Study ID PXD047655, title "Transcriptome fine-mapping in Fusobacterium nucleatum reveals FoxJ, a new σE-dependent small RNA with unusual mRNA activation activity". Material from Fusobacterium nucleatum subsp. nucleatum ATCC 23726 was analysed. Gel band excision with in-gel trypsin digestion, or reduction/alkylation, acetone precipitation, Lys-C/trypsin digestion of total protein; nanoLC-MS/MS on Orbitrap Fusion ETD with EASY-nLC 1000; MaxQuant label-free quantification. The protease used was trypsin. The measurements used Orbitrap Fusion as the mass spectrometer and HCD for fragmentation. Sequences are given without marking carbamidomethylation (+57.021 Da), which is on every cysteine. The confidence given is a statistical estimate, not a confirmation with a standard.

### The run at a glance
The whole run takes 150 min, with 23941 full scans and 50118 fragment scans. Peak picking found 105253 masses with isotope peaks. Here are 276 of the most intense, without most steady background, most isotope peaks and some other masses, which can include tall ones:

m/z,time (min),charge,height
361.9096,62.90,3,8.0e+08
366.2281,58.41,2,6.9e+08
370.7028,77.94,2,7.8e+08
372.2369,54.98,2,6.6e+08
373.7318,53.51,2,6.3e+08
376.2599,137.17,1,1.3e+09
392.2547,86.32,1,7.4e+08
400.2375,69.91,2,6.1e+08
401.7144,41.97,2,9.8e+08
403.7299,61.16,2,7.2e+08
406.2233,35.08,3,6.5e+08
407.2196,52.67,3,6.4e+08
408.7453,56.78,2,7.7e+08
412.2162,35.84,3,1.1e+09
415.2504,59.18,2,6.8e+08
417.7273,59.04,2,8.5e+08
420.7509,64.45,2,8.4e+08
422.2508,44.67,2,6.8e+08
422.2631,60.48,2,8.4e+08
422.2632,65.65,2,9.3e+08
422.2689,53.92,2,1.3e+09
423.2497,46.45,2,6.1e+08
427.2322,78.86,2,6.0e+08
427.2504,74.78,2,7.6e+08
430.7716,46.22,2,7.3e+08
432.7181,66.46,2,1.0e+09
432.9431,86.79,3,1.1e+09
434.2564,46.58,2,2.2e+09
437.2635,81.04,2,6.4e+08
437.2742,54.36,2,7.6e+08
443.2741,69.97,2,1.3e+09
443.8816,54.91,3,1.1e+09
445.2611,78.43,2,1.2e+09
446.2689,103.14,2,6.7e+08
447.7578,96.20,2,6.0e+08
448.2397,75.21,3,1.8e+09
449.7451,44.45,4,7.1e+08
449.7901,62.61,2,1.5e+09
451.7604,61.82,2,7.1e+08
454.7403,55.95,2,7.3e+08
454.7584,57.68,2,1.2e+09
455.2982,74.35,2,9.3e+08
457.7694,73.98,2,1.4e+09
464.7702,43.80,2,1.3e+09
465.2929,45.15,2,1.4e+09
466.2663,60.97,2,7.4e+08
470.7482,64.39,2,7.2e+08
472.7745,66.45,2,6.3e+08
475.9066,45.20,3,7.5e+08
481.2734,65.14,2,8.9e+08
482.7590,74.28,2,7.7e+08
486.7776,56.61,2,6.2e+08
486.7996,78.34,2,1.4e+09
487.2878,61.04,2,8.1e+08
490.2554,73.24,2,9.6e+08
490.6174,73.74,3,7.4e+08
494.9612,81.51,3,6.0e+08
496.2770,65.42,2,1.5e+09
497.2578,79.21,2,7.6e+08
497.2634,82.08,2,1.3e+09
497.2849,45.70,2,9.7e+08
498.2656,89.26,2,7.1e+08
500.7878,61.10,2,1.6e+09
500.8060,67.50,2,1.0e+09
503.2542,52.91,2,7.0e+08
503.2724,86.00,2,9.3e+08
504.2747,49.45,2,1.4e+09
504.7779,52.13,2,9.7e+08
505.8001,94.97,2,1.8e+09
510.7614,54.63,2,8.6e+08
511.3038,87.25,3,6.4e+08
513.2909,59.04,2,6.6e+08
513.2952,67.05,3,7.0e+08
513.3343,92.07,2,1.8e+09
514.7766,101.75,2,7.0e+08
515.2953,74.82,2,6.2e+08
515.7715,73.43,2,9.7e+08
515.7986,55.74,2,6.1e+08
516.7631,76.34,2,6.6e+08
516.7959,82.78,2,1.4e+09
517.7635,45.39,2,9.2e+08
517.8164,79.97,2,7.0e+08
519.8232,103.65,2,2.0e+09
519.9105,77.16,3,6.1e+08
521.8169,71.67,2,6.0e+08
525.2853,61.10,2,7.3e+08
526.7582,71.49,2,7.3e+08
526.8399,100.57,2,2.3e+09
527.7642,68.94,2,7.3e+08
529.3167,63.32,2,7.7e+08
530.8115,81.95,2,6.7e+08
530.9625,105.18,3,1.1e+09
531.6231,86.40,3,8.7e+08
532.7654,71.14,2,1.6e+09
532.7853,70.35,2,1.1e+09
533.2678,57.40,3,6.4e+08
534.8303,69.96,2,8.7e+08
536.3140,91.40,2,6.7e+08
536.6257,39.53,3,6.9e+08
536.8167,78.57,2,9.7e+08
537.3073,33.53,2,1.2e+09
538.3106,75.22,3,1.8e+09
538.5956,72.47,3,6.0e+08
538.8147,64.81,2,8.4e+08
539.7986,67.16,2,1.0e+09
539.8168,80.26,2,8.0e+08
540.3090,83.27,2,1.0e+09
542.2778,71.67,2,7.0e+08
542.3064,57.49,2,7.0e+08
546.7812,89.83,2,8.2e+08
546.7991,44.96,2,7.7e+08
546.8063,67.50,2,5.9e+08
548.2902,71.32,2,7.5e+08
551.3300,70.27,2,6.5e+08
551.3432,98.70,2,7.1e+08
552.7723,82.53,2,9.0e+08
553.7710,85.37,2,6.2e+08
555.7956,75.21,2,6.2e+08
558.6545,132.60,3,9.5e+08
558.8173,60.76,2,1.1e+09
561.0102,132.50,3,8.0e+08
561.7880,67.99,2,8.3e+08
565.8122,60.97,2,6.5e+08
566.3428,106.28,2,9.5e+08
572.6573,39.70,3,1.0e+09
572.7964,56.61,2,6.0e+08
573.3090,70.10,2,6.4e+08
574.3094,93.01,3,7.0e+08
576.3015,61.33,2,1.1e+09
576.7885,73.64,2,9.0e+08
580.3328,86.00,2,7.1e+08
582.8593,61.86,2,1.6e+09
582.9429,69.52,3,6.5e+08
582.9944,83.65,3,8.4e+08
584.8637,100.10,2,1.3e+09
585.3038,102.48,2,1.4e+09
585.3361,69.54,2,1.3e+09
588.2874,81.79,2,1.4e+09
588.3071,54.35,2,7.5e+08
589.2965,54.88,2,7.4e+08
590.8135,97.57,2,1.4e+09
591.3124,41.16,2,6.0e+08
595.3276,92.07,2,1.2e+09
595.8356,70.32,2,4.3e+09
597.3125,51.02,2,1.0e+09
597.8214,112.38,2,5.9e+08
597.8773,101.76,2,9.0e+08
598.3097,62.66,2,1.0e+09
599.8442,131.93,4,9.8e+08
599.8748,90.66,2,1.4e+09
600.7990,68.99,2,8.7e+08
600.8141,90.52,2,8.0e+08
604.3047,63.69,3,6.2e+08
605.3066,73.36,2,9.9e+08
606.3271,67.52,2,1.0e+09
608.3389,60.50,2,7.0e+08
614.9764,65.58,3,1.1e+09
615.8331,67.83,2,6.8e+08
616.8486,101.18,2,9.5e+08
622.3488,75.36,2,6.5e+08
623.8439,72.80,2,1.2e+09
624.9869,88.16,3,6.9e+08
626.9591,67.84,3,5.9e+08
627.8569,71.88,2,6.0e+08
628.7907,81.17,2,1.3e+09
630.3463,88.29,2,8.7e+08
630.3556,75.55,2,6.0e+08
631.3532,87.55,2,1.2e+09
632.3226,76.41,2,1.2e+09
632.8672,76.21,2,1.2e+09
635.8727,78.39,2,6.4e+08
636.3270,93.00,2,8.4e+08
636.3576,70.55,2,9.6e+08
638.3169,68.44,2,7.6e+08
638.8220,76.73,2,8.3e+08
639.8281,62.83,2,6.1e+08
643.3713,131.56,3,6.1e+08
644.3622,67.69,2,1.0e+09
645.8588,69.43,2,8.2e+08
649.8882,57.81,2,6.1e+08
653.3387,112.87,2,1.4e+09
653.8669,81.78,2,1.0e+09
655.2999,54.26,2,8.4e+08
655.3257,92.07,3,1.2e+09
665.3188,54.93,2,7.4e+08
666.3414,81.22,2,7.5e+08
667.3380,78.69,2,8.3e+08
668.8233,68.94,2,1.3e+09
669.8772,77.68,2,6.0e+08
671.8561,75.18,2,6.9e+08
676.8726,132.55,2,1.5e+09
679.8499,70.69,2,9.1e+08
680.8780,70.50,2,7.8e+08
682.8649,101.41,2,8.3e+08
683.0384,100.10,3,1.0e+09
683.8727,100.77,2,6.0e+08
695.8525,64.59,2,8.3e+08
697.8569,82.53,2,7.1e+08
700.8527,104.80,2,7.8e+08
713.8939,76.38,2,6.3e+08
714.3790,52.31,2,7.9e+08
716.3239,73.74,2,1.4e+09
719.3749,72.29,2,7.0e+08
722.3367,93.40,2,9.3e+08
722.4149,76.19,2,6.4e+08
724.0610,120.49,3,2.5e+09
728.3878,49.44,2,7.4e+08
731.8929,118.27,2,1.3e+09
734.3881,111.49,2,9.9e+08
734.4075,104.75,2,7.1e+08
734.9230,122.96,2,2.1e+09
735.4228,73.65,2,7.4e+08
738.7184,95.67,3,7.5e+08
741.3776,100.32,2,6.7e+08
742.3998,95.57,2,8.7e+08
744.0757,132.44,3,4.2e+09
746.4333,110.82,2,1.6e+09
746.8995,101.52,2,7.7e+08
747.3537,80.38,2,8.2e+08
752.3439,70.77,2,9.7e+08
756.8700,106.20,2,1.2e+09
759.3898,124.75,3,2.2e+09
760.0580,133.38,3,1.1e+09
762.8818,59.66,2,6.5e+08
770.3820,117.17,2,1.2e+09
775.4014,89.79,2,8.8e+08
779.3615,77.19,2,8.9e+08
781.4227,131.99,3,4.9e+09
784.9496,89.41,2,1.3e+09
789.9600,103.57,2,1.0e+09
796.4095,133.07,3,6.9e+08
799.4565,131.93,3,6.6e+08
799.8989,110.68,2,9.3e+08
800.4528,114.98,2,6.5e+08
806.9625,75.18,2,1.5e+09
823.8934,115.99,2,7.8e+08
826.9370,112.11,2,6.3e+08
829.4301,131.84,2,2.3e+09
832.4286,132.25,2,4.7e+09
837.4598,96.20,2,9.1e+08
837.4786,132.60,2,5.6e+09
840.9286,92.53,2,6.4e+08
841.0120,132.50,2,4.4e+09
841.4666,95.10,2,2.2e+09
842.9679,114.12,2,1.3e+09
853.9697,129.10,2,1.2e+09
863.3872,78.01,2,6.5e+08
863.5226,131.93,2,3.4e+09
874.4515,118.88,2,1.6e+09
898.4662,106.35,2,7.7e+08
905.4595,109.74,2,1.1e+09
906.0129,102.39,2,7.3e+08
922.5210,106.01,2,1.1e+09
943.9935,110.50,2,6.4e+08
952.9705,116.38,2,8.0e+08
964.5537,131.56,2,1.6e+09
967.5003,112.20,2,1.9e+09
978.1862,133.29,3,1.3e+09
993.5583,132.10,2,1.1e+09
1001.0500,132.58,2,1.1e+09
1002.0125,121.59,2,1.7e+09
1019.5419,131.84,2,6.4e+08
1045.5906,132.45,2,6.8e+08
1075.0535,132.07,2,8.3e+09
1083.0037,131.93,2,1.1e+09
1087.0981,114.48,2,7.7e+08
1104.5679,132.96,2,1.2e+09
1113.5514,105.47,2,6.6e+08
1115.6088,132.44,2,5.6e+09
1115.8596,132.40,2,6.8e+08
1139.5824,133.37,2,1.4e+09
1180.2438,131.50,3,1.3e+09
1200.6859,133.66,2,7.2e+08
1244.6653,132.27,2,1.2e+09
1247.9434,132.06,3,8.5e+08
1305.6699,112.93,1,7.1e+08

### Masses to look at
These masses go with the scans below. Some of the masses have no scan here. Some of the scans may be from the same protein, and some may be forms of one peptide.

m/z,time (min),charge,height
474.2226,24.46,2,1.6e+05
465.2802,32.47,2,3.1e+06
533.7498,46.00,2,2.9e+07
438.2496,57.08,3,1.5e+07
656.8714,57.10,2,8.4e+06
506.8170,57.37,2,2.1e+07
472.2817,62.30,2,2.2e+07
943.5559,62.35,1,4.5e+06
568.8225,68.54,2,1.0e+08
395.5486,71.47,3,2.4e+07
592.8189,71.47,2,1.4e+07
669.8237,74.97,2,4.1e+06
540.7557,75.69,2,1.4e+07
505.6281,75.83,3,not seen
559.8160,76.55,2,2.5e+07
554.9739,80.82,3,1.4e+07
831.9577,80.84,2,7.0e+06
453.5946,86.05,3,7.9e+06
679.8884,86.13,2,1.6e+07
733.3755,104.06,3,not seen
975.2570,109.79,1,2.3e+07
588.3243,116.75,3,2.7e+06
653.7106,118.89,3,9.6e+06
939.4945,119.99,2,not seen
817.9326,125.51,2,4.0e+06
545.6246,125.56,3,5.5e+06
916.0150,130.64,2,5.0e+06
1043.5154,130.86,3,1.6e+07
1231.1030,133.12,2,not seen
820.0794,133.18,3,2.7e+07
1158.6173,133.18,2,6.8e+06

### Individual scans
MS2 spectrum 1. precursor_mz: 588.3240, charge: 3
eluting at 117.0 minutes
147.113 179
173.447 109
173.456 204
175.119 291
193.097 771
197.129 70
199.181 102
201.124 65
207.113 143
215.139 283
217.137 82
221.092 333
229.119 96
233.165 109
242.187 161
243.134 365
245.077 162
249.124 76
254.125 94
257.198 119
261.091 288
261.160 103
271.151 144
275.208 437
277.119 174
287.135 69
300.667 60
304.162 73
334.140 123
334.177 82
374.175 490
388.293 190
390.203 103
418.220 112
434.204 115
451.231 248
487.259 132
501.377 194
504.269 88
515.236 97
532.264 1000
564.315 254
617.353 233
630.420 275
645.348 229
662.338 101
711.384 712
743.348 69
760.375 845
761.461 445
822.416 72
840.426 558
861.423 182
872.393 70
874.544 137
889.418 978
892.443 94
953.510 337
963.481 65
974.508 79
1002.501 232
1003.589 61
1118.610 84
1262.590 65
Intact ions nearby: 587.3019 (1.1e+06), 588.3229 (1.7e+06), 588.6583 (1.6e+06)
Best candidate: NRFNIDELMELIKK (confidence 99%)
Source protein: GTPase HflX (hflX, D5RDR1)
Labelled peaks:
b4 532.26
b7 889.42
b6 760.38
int(ELM) 374.18
y6 761.46
y2 275.21
int(EL) 243.13
int(ME) 261.09
int(EL-CO) 215.14
y5 630.42
a5 617.35
b8 1002.50
b5 645.35
y4 501.38
y3 388.29
a7 861.42
y1 147.11
int(DE) 245.08
int(IK) 242.19
b2 271.15
y7 874.54
int(LMEL) 487.26
y2-H2O 257.20
b3 418.22
b4-NH3 515.24
int(ID) 229.12
b2-NH3 254.13
a4 504.27
y9 1118.61
a8 974.51
b7-NH3 872.39
b6-NH3 743.35
int(ID-CO) 201.12
b10 1262.59
y8 1003.59

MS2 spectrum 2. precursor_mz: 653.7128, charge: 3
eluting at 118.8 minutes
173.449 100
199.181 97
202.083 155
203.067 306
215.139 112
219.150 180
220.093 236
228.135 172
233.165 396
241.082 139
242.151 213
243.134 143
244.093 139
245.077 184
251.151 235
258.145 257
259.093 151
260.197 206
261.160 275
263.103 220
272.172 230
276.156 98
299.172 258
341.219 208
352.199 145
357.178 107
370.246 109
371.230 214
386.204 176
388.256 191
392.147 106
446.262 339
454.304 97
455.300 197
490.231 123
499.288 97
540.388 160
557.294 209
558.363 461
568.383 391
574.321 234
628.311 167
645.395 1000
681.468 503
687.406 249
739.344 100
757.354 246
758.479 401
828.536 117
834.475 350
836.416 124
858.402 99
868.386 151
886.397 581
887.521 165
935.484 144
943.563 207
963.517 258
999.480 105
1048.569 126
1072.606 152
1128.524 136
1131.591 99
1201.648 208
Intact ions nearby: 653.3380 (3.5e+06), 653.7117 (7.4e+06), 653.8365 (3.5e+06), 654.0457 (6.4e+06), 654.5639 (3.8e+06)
Best candidate: KVNLLIFDEELSGLQLK (confidence 99%)
Source protein: GTPase HflX (hflX, D5RDR1)
Labelled peaks:
y6 645.40
b6 681.47
y5 558.36
y7 758.48
b5 568.38
int(GLQ) 299.17
int(LSG) 258.15
y3-NH3 371.23
y10-H2O++ 557.29
b10 1201.65
int(NLL) 341.22
b8 943.56
y2 260.20
b4 455.30
y3 388.26
b4-H2O++ 219.15
int(SGLQ) 386.20
y8 887.52
a5 540.39
b9 1072.61
b7 828.54
y3-H2O 370.25
int(FDE) 392.15
y10 1131.59
int(NLLI) 454.30

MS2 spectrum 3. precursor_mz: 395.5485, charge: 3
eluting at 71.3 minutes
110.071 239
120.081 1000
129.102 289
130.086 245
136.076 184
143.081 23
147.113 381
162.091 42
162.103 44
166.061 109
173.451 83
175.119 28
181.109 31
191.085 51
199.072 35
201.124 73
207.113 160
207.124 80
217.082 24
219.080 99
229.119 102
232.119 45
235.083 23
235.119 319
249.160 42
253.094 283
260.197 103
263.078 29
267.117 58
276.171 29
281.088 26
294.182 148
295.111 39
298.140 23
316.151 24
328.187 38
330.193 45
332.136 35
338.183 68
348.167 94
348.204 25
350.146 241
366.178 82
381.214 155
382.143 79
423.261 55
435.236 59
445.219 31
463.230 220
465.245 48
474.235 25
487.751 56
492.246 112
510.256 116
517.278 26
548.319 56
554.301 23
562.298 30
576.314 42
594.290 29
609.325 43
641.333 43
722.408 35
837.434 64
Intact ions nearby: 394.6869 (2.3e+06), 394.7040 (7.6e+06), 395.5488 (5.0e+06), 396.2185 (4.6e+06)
Best candidate: LPHDLVESFK (confidence 99%)
Source protein: GTPase HflX (hflX, D5RDR1)
Labelled peaks:
F immonium 120.08
y1 147.11
int(PH) 235.12
y1-H2O 129.10
int(HD) 253.09
y1-NH3 130.09
int(PHD) 350.15
H immonium 110.07
b4 463.23
y3 381.21
y2 294.18
y4 510.26
y4-H2O 492.25
int(DL) 229.12
int(HDL) 366.18
int(PH-CO) 207.12
int(DL-CO) 201.12
y7 837.43
a4 435.24
y8++ 487.75
a5 548.32
int(HDLV) 465.25
b4++ 232.12
b3-H2O 330.19
y5 609.33
b5 576.31
int(DLV) 328.19
int(ES-H2O) 199.07
y6 722.41
b4-H2O 445.22
int(PHDLV) 562.30
y2-H2O 276.17
b3 348.20
int(VES) 316.15
int(ES) 217.08
int(VES-H2O) 298.14

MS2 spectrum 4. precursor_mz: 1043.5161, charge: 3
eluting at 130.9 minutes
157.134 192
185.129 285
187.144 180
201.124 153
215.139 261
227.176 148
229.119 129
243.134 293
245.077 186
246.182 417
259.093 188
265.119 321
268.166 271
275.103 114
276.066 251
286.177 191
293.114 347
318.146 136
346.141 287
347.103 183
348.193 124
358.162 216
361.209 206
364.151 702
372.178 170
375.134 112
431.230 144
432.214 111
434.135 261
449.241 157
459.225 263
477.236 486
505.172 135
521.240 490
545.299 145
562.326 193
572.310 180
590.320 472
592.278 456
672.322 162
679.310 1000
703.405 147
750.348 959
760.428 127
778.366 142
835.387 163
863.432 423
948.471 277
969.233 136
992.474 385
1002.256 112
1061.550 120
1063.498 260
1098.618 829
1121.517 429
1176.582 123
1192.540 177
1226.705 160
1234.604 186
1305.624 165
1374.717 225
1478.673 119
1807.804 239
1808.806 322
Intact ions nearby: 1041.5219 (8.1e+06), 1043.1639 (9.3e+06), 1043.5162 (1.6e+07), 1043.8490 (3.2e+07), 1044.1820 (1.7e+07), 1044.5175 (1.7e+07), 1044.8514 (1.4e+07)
Best candidate: EYALLIGIDKEEYLDELEELASACDVK (confidence 99%)
Source protein: GTPase HflX (hflX, D5RDR1)
Labelled peaks:
y6 679.31
y7 750.35
b10-H2O 1098.62
b3 364.15
y4 521.24
b4 477.24
b5 590.32
y5 592.28
y10 1121.52
y8 863.43
y2 246.18
y9 992.47
b2 293.11
a2 265.12
int(EL) 243.13
b3-H2O 346.14
int(AL) 185.13
b4-H2O 459.23
int(EL-CO) 215.14
int(SACD) 434.14
int(CD) 276.07
b12 1374.72
int(LDE) 358.16
y3 361.21
a5 562.33
int(AL-CO) 157.13
int(EE) 259.09
y11 1234.60
int(DE) 245.08
int(ACD) 347.10
b5-H2O 572.31
int(ELE) 372.18
a4 449.24
int(ID-CO) 201.12
int(LL) 227.18
b6 703.41
int(ID) 229.12
b7 760.43
int(YAL) 348.19
y13 1478.67
b2-H2O 275.10
int(CDV) 375.13

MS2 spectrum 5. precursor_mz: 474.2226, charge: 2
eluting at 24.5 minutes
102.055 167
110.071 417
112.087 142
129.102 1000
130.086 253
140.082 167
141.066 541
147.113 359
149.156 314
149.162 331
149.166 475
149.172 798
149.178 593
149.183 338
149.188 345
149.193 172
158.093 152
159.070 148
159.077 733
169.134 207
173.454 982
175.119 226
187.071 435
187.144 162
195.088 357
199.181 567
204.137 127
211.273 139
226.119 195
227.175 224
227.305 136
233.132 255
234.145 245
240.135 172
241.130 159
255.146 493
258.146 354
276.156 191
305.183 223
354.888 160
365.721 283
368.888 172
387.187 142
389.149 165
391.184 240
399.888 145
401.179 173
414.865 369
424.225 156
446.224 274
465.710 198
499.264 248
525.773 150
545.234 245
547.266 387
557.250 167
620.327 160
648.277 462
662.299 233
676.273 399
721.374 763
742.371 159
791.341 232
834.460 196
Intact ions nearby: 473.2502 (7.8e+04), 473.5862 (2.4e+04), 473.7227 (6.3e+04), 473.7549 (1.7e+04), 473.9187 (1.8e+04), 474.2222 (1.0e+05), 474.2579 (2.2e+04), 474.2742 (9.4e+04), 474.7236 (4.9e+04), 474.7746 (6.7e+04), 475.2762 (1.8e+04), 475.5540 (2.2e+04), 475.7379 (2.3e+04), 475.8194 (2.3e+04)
Best candidate: REDSGMPR (confidence 90%)
Source protein: GTPase HflX (hflX, D5RDR1)
Labelled peaks:
y2-NH3 255.15
a6 648.28
b6 676.27
y5 547.27
b5 545.23
y6 662.30
y7 791.34
y1 175.12
parent-NH3++ 465.71
b3 401.18
E immonium 102.06
y1-NH3 158.09
R-NH3 immonium 112.09

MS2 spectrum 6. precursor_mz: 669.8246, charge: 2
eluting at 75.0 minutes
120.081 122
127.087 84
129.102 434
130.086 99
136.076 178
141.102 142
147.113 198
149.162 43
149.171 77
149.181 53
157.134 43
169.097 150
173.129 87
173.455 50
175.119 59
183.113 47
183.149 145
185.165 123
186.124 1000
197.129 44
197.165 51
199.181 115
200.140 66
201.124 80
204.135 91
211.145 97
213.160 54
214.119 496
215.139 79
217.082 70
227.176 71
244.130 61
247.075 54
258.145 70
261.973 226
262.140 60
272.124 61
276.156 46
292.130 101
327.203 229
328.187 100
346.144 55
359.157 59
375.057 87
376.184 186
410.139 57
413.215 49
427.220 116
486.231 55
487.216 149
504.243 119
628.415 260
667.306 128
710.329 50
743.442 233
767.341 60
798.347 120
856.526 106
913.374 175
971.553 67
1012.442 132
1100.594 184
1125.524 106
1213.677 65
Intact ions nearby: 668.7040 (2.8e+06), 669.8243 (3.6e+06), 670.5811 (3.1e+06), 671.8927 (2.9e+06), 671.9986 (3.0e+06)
Best candidate: NVLVDMYQNDK (confidence 99%)
Source protein: GTPase HflX (hflX, D5RDR1)
Labelled peaks:
a2 186.12
b2 214.12
y1-H2O 129.10
b3 327.20
y1 147.11
y3 376.18
Y immonium 136.08
y7 913.37
y4-NH3 487.22
y8 1012.44
y5 667.31
int(VL-CO) 185.17
y6 798.35
y4 504.24
y9 1125.52
int(YQ) 292.13
int(LVD) 328.19
y1-NH3 130.09
y2-H2O 244.13
y2 262.14
y3-NH3 359.16
int(DMY) 410.14
int(VDM) 346.14
y4-H2O 486.23
int(DM) 247.08
int(VL) 213.16

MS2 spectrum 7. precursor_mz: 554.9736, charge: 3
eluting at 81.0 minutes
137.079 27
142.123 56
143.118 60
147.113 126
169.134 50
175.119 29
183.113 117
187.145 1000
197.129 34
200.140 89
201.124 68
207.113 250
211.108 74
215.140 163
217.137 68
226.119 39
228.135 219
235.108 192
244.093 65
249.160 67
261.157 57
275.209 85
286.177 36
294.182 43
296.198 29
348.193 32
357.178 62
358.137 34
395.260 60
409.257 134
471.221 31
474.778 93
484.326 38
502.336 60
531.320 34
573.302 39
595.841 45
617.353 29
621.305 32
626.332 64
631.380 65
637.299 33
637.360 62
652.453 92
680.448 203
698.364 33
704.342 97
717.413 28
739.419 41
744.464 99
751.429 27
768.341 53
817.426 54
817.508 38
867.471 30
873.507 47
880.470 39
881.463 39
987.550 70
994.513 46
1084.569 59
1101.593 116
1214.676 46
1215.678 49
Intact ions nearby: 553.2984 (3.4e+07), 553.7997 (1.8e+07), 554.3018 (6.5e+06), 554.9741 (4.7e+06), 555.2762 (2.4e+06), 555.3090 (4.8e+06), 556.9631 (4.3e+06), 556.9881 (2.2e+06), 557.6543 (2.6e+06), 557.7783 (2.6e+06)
Best candidate: TIAYLNNELENIKK (confidence 99%)
Source protein: GTPase HflX (hflX, D5RDR1)
Labelled peaks:
a2 187.15
b2 215.14
y1 147.11
y9 1101.59
y6 744.46
y2 275.21
y8 987.55
y5 631.38
int(NEL) 357.18
y4 502.34
y9-NH3 1084.57
y10 iso1 1215.68
y7 873.51
y10 1214.68
y4-H2O 484.33
b3 286.18
b2-H2O 197.13
int(NNE) 358.14
int(IAY) 348.19
int(LNNE) 471.22

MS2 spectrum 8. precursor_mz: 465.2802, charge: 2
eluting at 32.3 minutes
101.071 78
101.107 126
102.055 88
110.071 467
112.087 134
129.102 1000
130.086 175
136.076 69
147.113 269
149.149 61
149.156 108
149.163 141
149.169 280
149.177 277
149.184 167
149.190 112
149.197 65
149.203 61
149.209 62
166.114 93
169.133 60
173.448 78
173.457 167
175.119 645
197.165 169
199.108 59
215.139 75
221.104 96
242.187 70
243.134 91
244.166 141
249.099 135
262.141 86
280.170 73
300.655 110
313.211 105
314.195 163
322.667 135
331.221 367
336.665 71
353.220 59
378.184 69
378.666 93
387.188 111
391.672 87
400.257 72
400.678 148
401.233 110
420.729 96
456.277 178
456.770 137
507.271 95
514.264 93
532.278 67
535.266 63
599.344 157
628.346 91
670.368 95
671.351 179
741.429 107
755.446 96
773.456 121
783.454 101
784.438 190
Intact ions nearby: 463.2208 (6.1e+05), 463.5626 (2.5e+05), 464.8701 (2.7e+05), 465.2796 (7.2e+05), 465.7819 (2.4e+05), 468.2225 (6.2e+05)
Best candidate: KLEIDRR (confidence 98%)
Source protein: GTPase HflX (hflX, D5RDR1)
Labelled peaks:
y1 175.12
y2 331.22
y6-NH3 784.44
y5-NH3 671.35
parent-H2O++ 456.28
y2-NH3 314.20
b5 599.34
parent-NH3++ 456.77
R-NH3 immonium 112.09
a1 101.11
y6++ 401.23
y2-H2O 313.21
y6-H2O 783.45
b6 755.45
y5-H2O 670.37
int(EIDR) 514.26
E immonium 102.06
y4++ 280.17
b2 242.19
b3-H2O 353.22

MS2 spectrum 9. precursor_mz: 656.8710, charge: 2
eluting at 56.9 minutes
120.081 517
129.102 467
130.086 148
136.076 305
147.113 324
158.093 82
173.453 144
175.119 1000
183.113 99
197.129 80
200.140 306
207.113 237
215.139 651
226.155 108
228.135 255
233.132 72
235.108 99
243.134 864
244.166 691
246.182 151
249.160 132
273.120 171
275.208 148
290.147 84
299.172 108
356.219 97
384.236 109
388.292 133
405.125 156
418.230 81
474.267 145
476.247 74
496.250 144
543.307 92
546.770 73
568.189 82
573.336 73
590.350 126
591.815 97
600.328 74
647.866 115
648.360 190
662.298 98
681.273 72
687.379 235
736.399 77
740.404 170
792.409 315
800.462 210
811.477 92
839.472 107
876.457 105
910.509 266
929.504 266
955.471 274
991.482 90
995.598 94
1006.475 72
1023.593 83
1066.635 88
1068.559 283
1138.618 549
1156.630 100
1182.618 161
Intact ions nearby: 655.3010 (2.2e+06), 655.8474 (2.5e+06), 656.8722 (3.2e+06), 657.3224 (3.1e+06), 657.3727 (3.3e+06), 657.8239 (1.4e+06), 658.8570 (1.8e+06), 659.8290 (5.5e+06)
Best candidate: INREINVAIDR (confidence 99%)
Source protein: GTPase HflX (hflX, D5RDR1)
Labelled peaks:
y1 175.12
int(EI) 243.13
int(EI-CO) 215.14
b10 1138.62
a2 200.14
b8 910.51
y8 929.50
b2 228.14
y6 687.38
y7 800.46
parent-NH3++ 648.36
y2-NH3 273.12
b6 740.40
y10-NH3 1182.62
y4 474.27
b4-NH3 496.25
parent-H2O++ 647.87
b3 384.24
b7 839.47
y10-NH3++ 591.82
a9 995.60
a7 811.48
y9++ 543.31
y2 290.15
b9 1023.59
y1-NH3 158.09
y10++ 600.33
y5 573.34

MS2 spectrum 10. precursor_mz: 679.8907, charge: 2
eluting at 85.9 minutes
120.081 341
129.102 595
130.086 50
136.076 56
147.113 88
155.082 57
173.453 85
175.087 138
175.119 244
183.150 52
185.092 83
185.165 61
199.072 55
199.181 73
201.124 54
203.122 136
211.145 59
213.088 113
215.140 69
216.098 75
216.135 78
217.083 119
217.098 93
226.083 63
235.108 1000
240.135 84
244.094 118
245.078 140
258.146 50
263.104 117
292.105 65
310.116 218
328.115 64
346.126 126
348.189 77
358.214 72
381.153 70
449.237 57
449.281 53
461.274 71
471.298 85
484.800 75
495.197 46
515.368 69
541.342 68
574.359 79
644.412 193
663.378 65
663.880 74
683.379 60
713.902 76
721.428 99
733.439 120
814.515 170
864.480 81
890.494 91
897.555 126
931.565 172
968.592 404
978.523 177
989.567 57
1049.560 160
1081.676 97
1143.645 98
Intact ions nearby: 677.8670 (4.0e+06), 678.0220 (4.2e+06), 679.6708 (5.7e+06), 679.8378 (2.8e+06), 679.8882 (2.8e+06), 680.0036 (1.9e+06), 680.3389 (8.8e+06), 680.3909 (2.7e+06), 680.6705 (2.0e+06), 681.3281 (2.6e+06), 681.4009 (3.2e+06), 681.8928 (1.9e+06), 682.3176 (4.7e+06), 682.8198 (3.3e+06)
Best candidate: SKPDPLFLIGSGK (confidence 90%)
Source protein: GTPase HflX (hflX, D5RDR1)
Labelled peaks:
y1-H2O 129.10
F immonium 120.08
y9 931.57
y7 721.43
y11 1143.65
y1 147.11
y6 574.36
b2 216.14
y4 348.19
y5 461.27
y1-NH3 130.09

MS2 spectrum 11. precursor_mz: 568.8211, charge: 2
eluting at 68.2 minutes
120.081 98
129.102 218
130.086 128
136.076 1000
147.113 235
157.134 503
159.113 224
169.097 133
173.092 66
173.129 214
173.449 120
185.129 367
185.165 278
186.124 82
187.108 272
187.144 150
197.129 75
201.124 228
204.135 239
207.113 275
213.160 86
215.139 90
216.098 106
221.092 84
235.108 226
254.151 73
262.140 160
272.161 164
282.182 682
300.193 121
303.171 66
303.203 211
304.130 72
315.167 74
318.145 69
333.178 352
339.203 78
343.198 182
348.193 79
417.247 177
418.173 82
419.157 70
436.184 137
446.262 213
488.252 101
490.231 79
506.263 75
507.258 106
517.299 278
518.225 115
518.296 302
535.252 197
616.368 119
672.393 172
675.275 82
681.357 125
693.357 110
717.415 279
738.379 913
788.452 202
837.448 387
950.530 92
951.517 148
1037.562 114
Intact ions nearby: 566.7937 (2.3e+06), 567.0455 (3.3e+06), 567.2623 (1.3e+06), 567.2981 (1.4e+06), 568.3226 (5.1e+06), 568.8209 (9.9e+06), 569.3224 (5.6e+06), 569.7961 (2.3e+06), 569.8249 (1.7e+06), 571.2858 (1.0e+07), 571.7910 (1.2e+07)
Best candidate: VSLVGYTNVGK (confidence 99%)
Source protein: GTPase HflX (hflX, D5RDR1)
Labelled peaks:
Y immonium 136.08
y7 738.38
b3-H2O 282.18
y8 837.45
y5 518.30
int(LV-CO) 185.17
b2 187.11
y2 204.14
y1 147.11
int(SL) 201.12
a2 159.11
y1-H2O 129.10
int(SL-CO) 173.13
y3 303.20
y4 417.25
int(GYTN) 436.18
b2-H2O 169.10
y1-NH3 130.09
y6 681.36
b3 300.19
y10 1037.56
int(TN) 216.10
y9 950.53
int(LV) 213.16
int(GY) 221.09
y2-H2O 186.12
int(TNV) 315.17
Probably co-isolated: LAYATVAIADK (2+, m/z 568.32): b2 185.13, y2 262.14, y3 333.18, b3 348.19, y4 446.26, y5 517.30, y6 616.37, y7 717.42, y8 788.45, y9 951.52

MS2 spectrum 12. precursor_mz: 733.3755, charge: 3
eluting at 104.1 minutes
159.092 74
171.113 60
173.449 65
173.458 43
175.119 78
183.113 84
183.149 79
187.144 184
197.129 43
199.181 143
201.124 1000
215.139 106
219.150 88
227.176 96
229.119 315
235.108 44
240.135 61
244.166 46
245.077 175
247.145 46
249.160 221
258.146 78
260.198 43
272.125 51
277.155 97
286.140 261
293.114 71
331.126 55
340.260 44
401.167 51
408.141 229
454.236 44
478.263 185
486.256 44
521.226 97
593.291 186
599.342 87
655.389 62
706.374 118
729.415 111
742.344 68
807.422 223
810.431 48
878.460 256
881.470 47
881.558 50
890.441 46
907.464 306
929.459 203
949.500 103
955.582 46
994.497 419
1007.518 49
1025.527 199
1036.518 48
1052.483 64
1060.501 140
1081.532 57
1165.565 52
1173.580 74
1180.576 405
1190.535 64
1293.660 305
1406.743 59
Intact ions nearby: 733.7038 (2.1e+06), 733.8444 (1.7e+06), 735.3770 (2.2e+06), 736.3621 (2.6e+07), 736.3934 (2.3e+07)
Best candidate: KEEVLSQDMLFATLDTTTR (confidence 99%)
Source protein: GTPase HflX (hflX, D5RDR1)
Labelled peaks:
y8 878.46
y7 807.42
b8 929.46
y9 1025.53
y5 593.29
y4 478.26
b9 1060.50
y6 706.37
b5 599.34
y1 175.12
b2 258.15
b10 1173.58
b2-H2O 240.14
int(SQD) 331.13
y9-H2O 1007.52
b4 486.26
Probably co-isolated: DLGVDEYILWSPTNRYEK (3+, m/z 733.36): b2 229.12, b3 286.14, y7 907.46, y8 994.50, y9 1180.58, y10 1293.66, y11 1406.74

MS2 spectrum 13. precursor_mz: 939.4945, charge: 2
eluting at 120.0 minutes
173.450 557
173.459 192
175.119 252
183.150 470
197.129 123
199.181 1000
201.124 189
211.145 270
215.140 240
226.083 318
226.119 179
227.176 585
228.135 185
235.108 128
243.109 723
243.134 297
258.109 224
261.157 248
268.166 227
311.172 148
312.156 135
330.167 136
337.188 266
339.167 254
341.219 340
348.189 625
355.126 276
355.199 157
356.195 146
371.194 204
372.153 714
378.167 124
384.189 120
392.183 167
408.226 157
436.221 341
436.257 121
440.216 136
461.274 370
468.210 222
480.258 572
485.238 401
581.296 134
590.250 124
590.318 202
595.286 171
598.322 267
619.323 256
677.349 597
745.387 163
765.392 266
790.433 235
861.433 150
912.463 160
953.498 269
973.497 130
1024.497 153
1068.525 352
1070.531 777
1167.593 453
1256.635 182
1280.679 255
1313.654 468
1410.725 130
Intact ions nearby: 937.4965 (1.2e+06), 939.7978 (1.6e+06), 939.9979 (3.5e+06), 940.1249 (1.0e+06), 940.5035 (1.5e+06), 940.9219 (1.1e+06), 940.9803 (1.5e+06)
Best candidate: IINQEIVDYISEISNK (confidence 99%)
Source protein: GTPase HflX (hflX, D5RDR1)
Labelled peaks:
a2 199.18
int(NQE) 372.15
y3 348.19
y6 677.35
b2 227.18
y10 1167.59
int(INQE) 485.24
y4 461.27
y9 1068.53
b3 341.22
y8 953.50
b5 598.32
y11 1280.68
y2 261.16
y7 790.43
int(QEI) 371.19
y5 590.32
int(DYI) 392.18
int(INQ) 356.20
int(ISE) 330.17
int(ISE-H2O) 312.16
b5-NH3 581.30
int(VDY) 378.17

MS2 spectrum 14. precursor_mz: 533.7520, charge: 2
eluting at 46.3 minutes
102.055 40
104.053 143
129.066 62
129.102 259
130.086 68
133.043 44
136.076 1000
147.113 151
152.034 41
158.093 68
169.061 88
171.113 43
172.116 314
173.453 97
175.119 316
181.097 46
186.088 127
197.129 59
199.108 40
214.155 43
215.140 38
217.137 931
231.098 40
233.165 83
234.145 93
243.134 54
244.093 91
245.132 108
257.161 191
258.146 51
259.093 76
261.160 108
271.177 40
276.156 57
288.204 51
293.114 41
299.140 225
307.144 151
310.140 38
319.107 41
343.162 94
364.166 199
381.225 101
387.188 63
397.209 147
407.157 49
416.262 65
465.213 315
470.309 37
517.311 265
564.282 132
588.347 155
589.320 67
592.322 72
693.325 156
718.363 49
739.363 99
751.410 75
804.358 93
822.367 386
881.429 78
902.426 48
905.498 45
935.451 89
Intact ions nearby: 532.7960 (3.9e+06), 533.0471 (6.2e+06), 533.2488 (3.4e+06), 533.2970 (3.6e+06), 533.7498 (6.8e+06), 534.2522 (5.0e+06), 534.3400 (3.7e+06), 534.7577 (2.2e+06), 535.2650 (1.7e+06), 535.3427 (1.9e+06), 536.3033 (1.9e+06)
Best candidate: MIEEVTGCK (confidence 99%)
Source protein: GTPase HflX (hflX, D5RDR1)
Labelled peaks:
a2 217.14
y7 822.37
y4 465.21
y1-H2O 129.10
y3 364.17
y6 693.33
y1 147.11
y2 307.14
M immonium 104.05
y5 564.28
b2 245.13
y7-H2O 804.36
y8 935.45
y1-NH3 130.09
int(EVTG) 387.19
int(VTG) 258.15
C(cam) immonium 133.04
int(TGC) 319.11
E immonium 102.06
Probably co-isolated: QIRPNANKKPTEYATQLR (4+, m/z 532.80): y1 175.12, y2 288.20, y3 416.26, y4 517.31, y5 588.35, y6 751.41

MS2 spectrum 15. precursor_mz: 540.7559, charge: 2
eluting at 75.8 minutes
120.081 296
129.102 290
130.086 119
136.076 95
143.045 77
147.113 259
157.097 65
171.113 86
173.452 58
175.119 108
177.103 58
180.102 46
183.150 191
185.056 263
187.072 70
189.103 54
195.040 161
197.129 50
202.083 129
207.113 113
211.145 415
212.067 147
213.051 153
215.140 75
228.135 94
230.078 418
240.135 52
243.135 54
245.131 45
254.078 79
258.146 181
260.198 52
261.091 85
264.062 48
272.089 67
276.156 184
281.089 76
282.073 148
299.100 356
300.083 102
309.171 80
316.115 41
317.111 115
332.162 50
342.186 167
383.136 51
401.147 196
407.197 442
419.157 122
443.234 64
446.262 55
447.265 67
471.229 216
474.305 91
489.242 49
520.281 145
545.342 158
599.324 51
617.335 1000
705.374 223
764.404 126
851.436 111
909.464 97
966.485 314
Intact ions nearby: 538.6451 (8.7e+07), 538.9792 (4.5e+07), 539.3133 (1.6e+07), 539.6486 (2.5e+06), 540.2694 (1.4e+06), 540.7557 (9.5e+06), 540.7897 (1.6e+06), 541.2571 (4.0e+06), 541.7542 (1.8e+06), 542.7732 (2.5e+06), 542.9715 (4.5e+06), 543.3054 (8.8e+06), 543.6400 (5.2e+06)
Best candidate: DNSFPLMEK (confidence 99%)
Source protein: GTPase HflX (hflX, D5RDR1)
Labelled peaks:
y5 617.34
y3 407.20
b2 230.08
int(PL) 211.15
b3-H2O 299.10
F immonium 120.08
y1-H2O 129.10
y1 147.11
int(PLME) 471.23
int(PL-CO) 183.15
y2 276.16
y2-H2O 258.15
int(PLM) 342.19
b2-NH3 213.05
b2-H2O 212.07
y4 520.28
a2 202.08
y6 764.40
y1-NH3 130.09
b3 317.11
y7 851.44
b3-NH3 300.08
int(ME) 261.09
y5++ 309.17
y5-H2O 599.32
int(SFP) 332.16
int(FP) 245.13
Probably co-isolated: IGGFCASLVR (2+, m/z 540.29): b2 171.11, y1 175.12, b3 228.14, y4 474.31, y5 545.34, y6 705.37, y8 909.46, y9 966.49

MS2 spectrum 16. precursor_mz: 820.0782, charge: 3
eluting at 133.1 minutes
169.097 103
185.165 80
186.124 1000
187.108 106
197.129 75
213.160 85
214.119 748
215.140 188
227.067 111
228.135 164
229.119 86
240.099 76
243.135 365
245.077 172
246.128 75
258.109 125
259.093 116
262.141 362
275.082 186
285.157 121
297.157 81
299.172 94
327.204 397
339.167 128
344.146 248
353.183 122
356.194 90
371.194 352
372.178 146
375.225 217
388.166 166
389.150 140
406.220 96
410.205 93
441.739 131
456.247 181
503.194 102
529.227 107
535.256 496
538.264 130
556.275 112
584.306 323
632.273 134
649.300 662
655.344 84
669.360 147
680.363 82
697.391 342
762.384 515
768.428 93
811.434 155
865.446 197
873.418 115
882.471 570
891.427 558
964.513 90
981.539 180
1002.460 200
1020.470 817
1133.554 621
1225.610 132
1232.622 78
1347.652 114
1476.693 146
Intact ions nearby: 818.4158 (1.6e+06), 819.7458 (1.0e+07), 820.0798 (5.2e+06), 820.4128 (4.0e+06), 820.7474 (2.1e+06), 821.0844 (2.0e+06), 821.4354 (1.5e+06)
Best candidate: NVIEQINAVEDVLEELNCLDK via the M+1 peak (confidence 90%)
Source protein: GTPase HflX (hflX, D5RDR1)
Labelled peaks:
a2 186.12
y8 1020.47
b2 214.12
y5 649.30
y9 1133.55
b8 882.47
y7 891.43
y6 762.38
y4 535.26
b3 327.20
int(IE) 243.14
y2 262.14
int(IEQ) 371.19
b6 697.39
b5 584.31
int(VED) 344.15
y3 375.23
y8-H2O 1002.46
b8-NH3 865.45
int(IE-CO) 215.14
int(NC) 275.08
b4 456.25
b9 981.54
int(ED) 245.08
int(LNC) 388.17
int(IN) 228.14
b7 811.43
y12 1476.69
int(LEE) 372.18
int(CLD) 389.15
y5-NH3 632.27
b11 1225.61
int(EQ) 258.11
int(IEQ-H2O) 353.18
int(NAV) 285.16
int(EE) 259.09
y7-H2O 873.42
y11 1347.65
int(ED-H2O) 227.07
int(NCLD) 503.19
int(INA) 299.17
b9-NH3 964.51
int(QIN) 356.19
int(VE) 229.12
int(VI) 213.16
b6-NH3 680.36
int(VI-CO) 185.17
y10 1232.62
int(EQ-H2O) 240.10

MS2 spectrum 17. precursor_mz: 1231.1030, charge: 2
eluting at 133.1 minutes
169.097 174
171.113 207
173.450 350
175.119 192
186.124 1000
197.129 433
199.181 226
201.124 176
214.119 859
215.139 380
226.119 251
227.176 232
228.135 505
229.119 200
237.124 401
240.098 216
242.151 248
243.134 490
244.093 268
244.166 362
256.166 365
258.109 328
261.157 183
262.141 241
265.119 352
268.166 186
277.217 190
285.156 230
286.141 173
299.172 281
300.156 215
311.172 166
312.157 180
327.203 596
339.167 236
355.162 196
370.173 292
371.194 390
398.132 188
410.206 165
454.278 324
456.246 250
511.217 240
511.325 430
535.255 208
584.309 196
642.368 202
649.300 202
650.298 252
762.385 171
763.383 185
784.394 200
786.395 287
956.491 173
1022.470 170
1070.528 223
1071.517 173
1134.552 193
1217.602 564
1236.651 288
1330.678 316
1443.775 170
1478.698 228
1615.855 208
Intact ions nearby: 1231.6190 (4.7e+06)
Best candidate: NVIEQIDAVEDVLEELNCLDK via the M+3 peak (confidence 85%)
Source protein: GTPase HflX (hflX, D5RDR1) (or a close relative)
Labelled peaks:
a2 186.12
b2 214.12
b3 327.20
int(IEQ) 371.19
y5 iso1 650.30
b4 456.25
y2 262.14
int(IDA) 300.16
y4 535.26
y5 649.30
b5 584.31
y6 iso1 763.38
int(DAV) 286.14
y6 762.39

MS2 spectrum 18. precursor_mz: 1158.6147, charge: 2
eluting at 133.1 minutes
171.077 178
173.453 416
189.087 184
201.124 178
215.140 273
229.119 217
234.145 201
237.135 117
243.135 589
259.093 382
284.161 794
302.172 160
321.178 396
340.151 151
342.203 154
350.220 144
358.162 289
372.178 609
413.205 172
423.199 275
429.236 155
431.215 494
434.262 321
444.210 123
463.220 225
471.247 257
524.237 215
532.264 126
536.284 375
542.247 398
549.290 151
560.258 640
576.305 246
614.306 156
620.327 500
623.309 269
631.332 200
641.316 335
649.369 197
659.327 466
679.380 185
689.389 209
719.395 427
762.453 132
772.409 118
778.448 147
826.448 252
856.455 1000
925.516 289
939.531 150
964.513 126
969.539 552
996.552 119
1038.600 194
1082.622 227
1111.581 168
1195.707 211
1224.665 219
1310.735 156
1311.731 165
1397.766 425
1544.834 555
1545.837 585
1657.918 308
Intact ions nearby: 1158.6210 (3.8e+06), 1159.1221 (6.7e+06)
Best candidate: STLEEVIFSDLIIHVADISSK (confidence 90%)
Source protein: GTPase HflX (hflX, D5RDR1)
Labelled peaks:
y8 856.46
b3-H2O 284.16
b5 560.26
int(LEE) 372.18
int(LE) 243.14
y14 iso1 1545.84
y14 1544.83
y9 969.54
y6 620.33
b4 431.22
b6 659.33
y7 719.40
y13 1397.77
b5-H2O 542.25
y3 321.18
int(EE) 259.09
b6-H2O 641.32
y4 434.26
y15 1657.92
int(EEV) 358.16
int(HVAD) 423.20
int(TL) 215.14
int(LEEV) 471.25
y10 1082.62
int(IFSD) 463.22
int(EV) 229.12
y11 1195.71
y2 234.15
a6 631.33
b2 189.09
int(IS) 201.12
b2-H2O 171.08
b4-H2O 413.21
y12 iso1 1311.73
b3 302.17
y12 1310.74
int(SDLI) 429.24
int(EVI) 342.20
int(EEV-H2O) 340.15
y5 549.29
int(IHV) 350.22
y5-NH3 532.26
b7 772.41
int(HV) 237.14

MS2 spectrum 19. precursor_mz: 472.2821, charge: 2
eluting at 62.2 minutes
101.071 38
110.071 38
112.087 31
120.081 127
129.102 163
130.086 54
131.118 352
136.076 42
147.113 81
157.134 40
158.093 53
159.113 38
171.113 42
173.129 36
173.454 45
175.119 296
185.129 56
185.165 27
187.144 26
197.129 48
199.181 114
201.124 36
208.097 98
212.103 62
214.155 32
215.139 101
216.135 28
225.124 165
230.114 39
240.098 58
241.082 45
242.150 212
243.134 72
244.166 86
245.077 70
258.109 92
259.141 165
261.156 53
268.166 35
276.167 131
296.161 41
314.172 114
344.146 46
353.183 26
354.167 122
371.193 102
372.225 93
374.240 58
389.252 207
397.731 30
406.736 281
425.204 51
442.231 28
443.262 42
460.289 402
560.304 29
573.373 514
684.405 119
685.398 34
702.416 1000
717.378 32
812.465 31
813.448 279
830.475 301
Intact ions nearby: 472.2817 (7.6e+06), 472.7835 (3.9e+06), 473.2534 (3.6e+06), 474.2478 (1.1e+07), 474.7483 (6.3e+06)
Best candidate: IQELALTR (confidence 99%)
Source protein: GTPase HflX (hflX, D5RDR1)
Labelled peaks:
y6 702.42
y5 573.37
y4 460.29
y7 830.48
y1 175.12
y7-H2O++ 406.74
y7-NH3 813.45
b2 242.15
y3 389.25
y2-NH3 259.14
b2-NH3 225.12
y2 276.17
b3-NH3 354.17
y6-H2O 684.41
int(ELA) 314.17
b3 371.19
int(LT) 215.14
y3-NH3 372.23
int(QE) 258.11
int(EL) 243.13
int(QE-H2O) 240.10
int(LA) 185.13
y1-NH3 158.09
int(LT-H2O) 197.13
y4-NH3 443.26
int(ELA-H2O) 296.16
int(LA-CO) 157.13
int(QE-CO) 230.11
Q immonium 101.07
a2 214.16
R-NH3 immonium 112.09
y7-H2O 812.47
int(QELA) 442.23
b3-H2O 353.18
int(LT-CO) 187.14

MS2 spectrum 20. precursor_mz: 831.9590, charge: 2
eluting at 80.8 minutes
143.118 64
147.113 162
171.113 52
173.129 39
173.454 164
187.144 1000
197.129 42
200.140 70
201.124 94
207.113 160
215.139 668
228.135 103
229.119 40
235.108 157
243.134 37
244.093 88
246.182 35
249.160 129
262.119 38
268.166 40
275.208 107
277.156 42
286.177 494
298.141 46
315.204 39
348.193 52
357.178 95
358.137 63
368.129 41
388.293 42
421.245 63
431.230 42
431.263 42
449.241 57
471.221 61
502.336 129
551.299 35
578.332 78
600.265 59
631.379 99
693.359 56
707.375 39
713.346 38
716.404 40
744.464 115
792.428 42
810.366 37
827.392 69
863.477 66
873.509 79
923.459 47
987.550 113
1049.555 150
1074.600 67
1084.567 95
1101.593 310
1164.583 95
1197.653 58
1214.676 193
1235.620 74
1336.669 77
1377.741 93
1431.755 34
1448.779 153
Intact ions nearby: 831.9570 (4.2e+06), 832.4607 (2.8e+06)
Same neutral mass as scan 7, at another charge and at about the same time. Shared peaks include scan 7's y2, y4, y5, y6, y7, y8, y9 and y10.
Best candidate: TIAYLNNELENIKK (confidence 99%)
Source protein: GTPase HflX (hflX, D5RDR1)
Labelled peaks:
a2 187.14
b2 215.14
b3 286.18
y9 1101.59
y10 1214.68
y1 147.11
int(AY-CO) 207.11
int(AY) 235.11
y12 1448.78
int(YL-CO) 249.16
y4 502.34
y6 744.46
y8 987.55
y2 275.21
y5 631.38
y9-NH3 1084.57
int(NEL) 357.18
y11 1377.74
int(NE) 244.09
y7 873.51
int(NNE) 358.14
a4 421.25
int(LNNE) 471.22
y10-NH3 1197.65
b4 449.24
int(IAY) 348.19
b2-H2O 197.13
b4-H2O 431.23
y3 388.29
int(YL) 277.16
b3-H2O 268.17
int(EL) 243.13
y9++ 551.30
y12-NH3 1431.76
Probably co-isolated: VAGTTADWFNIRGEK (2+, m/z 832.93): b2 171.11, b3 228.14, y6 716.40, y7 863.48, y8 1049.56, y9 1164.58, y10 1235.62, y11 1336.67

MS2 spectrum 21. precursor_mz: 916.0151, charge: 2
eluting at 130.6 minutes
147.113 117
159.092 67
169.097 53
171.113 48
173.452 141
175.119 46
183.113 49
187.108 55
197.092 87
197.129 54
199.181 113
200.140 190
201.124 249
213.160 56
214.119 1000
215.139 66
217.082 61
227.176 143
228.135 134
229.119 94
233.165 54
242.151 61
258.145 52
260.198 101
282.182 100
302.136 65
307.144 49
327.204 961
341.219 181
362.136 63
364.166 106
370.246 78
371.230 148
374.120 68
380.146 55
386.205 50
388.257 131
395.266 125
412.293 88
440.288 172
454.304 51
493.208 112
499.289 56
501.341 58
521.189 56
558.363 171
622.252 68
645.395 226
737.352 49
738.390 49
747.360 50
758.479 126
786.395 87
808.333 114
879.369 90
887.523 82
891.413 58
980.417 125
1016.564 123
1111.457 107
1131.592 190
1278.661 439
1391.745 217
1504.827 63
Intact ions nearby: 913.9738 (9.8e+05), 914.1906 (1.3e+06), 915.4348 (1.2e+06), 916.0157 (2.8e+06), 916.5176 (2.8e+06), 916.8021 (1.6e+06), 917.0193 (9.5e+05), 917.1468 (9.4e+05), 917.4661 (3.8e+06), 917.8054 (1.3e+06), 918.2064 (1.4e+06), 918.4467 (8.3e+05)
Compared with scan 2, this peptide measures about 128.10 Da lighter. The peaks in common include that scan's y2, y3, y5, y6, y7, y8 and y10. Shifted by that mass: that scan's b4 to 327.20 (b3 here), b5 to 440.29 (b4 here).
Best candidate: VNLLIFDEELSGLQLK (confidence 99%)
Source protein: GTPase HflX (hflX, D5RDR1)
Labelled peaks:
b2 214.12
b3 327.20
y11 1278.66
int(LS) 201.12
y6 645.40
y12 1391.75
y10 1131.59
int(NL-CO) 200.14
int(NLL) 341.22
b4 440.29
y5 558.36
y3-NH3 371.23
int(LL) 227.18
int(NL) 228.14
y3 388.26
y7 758.48
y9 1016.56
y1 147.11
int(LL-CO) 199.18
y2 260.20
a4 412.29
b2-NH3 197.09
y8 887.52
y3-H2O 370.25
int(DEE) 374.12
y13 1504.83
int(LQ) 242.15
y4 501.34
int(FDEE) 521.19
int(LSG) 258.15
int(NLLI) 454.30
int(SGLQ) 386.21
int(LS-H2O) 183.11
int(GL) 171.11
Probably co-isolated: DIYDTLMTAWEEGCK (2+, m/z 916.40): b2 229.12, y2 307.14, y3 364.17, y4 493.21, y5 622.25, y6 808.33, y7 879.37, y8 980.42, y9 1111.46

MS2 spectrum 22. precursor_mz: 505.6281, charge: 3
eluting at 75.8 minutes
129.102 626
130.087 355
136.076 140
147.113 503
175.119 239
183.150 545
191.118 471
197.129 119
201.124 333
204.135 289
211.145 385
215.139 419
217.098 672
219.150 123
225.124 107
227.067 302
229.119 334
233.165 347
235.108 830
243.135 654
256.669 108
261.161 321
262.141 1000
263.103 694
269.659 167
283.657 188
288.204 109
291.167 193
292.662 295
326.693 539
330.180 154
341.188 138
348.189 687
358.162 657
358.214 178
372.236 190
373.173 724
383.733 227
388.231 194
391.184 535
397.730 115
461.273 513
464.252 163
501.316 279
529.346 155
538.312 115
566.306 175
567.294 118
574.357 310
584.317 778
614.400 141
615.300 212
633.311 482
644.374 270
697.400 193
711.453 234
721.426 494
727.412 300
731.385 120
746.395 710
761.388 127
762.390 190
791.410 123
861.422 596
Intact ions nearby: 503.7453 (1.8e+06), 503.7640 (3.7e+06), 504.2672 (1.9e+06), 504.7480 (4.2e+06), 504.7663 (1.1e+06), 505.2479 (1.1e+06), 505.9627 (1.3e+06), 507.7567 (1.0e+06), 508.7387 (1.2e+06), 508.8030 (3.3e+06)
Against scan 10, the neutral mass is about 156.10 Da heavier. The peaks in common include that scan's y1, y4, y5, y6 and y7. Shifted by that mass: that scan's b2 to 372.24 (b3 here).
Best candidate: RSKPDPLFLIGSGK (confidence 99%)
Source protein: GTPase HflX (hflX, D5RDR1)
Labelled peaks:
b5 584.32
y4 348.19
y1-H2O 129.10
y5 461.27
y1 147.11
y7 721.43
y1-NH3 130.09
y6 574.36
b5++ 292.66
y2 204.14
y3 291.17
b3 372.24
b5-H2O++ 283.66
int(PLF) 358.21
b5-H2O 566.31
y4-H2O 330.18
b6++ 341.19
b5-NH3 567.29
b7++ 397.73

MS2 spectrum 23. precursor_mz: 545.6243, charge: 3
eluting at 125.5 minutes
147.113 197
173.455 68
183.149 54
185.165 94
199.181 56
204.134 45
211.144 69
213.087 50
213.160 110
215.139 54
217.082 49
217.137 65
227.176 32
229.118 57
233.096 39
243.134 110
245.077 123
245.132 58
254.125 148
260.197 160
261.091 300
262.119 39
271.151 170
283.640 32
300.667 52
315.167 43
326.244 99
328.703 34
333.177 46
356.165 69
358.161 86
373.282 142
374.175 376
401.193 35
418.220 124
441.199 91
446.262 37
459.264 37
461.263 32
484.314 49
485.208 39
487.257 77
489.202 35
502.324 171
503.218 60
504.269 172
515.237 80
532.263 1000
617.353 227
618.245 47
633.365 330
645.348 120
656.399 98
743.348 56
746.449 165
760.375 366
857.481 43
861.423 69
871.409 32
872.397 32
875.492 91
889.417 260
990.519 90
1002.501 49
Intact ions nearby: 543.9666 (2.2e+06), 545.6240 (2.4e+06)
Compared with scan 1, the neutral mass is about 128.10 Da lighter. The peaks in common include scan 1's b2, b3, b4, b5, b6, b7, b8 and y1. Moved by the same mass: scan 1's y3 to 260.20 (y2 here), y4 to 373.28 (y3 here), y5 to 502.32 (y4 here), y6 to 633.37 (y5 here), y7 to 746.45 (y6 here).
Best candidate: NRFNIDELMELIK (confidence 99%)
Source protein: GTPase HflX (hflX, D5RDR1)
Labelled peaks:
b4 532.26
int(ELM) 374.18
b6 760.38
y5 633.37
int(ME) 261.09
b7 889.42
a5 617.35
y1 147.11
a4 504.27
y4 502.32
b2 271.15
y6 746.45
y2 260.20
b2-NH3 254.13
y3 373.28
b3 418.22
int(DE) 245.08
b5 645.35
int(EL) 243.13
y7 875.49
y8 990.52
int(IDE) 358.16
b4-NH3 515.24
int(LMEL) 487.26
int(ELM-H2O) 356.17
a7 861.42
int(LM-CO) 217.14
int(ELME) 503.22
int(LM) 245.13
int(ID) 229.12
b6-NH3 743.35
int(LI-CO) 199.18
int(EL-CO) 215.14
y4-H2O 484.31
b8 1002.50
int(DE-CO) 217.08
y7-H2O 857.48
int(ME-CO) 233.10
int(FN) 262.12
b3-NH3 401.19
int(DELM) 489.20
b7-NH3 872.40
b7-H2O 871.41
int(LI) 227.18
Probably co-isolated: VIIVPDIDLPLIEGK (3+, m/z 545.33): y2 204.13, b2 213.16, b3 326.24, y3 333.18, y4 446.26, y6 656.40

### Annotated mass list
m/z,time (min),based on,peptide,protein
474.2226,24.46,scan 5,REDSGMPR,hflX
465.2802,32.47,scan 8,KLEIDRR,hflX
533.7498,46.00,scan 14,MIEEVTGCK,hflX
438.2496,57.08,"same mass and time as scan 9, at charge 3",INREINVAIDR,hflX
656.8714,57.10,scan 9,INREINVAIDR,hflX
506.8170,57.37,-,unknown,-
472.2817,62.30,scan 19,IQELALTR,hflX
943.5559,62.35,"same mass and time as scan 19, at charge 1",IQELALTR,hflX
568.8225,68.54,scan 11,VSLVGYTNVGK,hflX
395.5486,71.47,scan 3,LPHDLVESFK,hflX
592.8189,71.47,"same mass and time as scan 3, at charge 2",LPHDLVESFK,hflX
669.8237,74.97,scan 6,NVLVDMYQNDK,hflX
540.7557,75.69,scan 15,DNSFPLMEK,hflX
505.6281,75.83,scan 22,RSKPDPLFLIGSGK,hflX
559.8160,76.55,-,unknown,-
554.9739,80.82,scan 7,TIAYLNNELENIKK,hflX
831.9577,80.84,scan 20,TIAYLNNELENIKK,hflX
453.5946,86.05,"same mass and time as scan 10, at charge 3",SKPDPLFLIGSGK,hflX
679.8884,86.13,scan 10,SKPDPLFLIGSGK,hflX
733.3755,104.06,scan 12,KEEVLSQDMLFATLDTTTR,hflX
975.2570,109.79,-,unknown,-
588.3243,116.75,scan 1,NRFNIDELMELIKK,hflX
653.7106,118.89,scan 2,KVNLLIFDEELSGLQLK,hflX
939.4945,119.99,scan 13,IINQEIVDYISEISNK,hflX
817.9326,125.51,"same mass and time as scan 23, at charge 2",NRFNIDELMELIK,hflX
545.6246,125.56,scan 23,NRFNIDELMELIK,hflX
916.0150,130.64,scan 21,VNLLIFDEELSGLQLK,hflX
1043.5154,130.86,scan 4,EYALLIGIDKEEYLDELEELASACDVK,hflX
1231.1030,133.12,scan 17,NVIEQIDAVEDVLEELNCLDK via the M+3 peak,hflX (or a close relative)
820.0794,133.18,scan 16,NVIEQINAVEDVLEELNCLDK via the M+1 peak,hflX
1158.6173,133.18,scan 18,STLEEVIFSDLIIHVADISSK,hflX

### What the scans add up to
- Scans 1, 2, 3, 4, 5, 6, 7, 8, 9, 10, 11, 12, 13, 14, 15, 16, 17, 18, 19, 20, 21, 22 and 23: 22 peptides of GTPase HflX (hflX, D5RDR1). These scans cover residues 30-56, 177-203, 212-233, 237-262, 322-328, 333-346, 355-373, 378-388, 392-410, 432-483, 498-506 and 527-540 of its 600 residues. 1 of the peptides could also come from a close relative.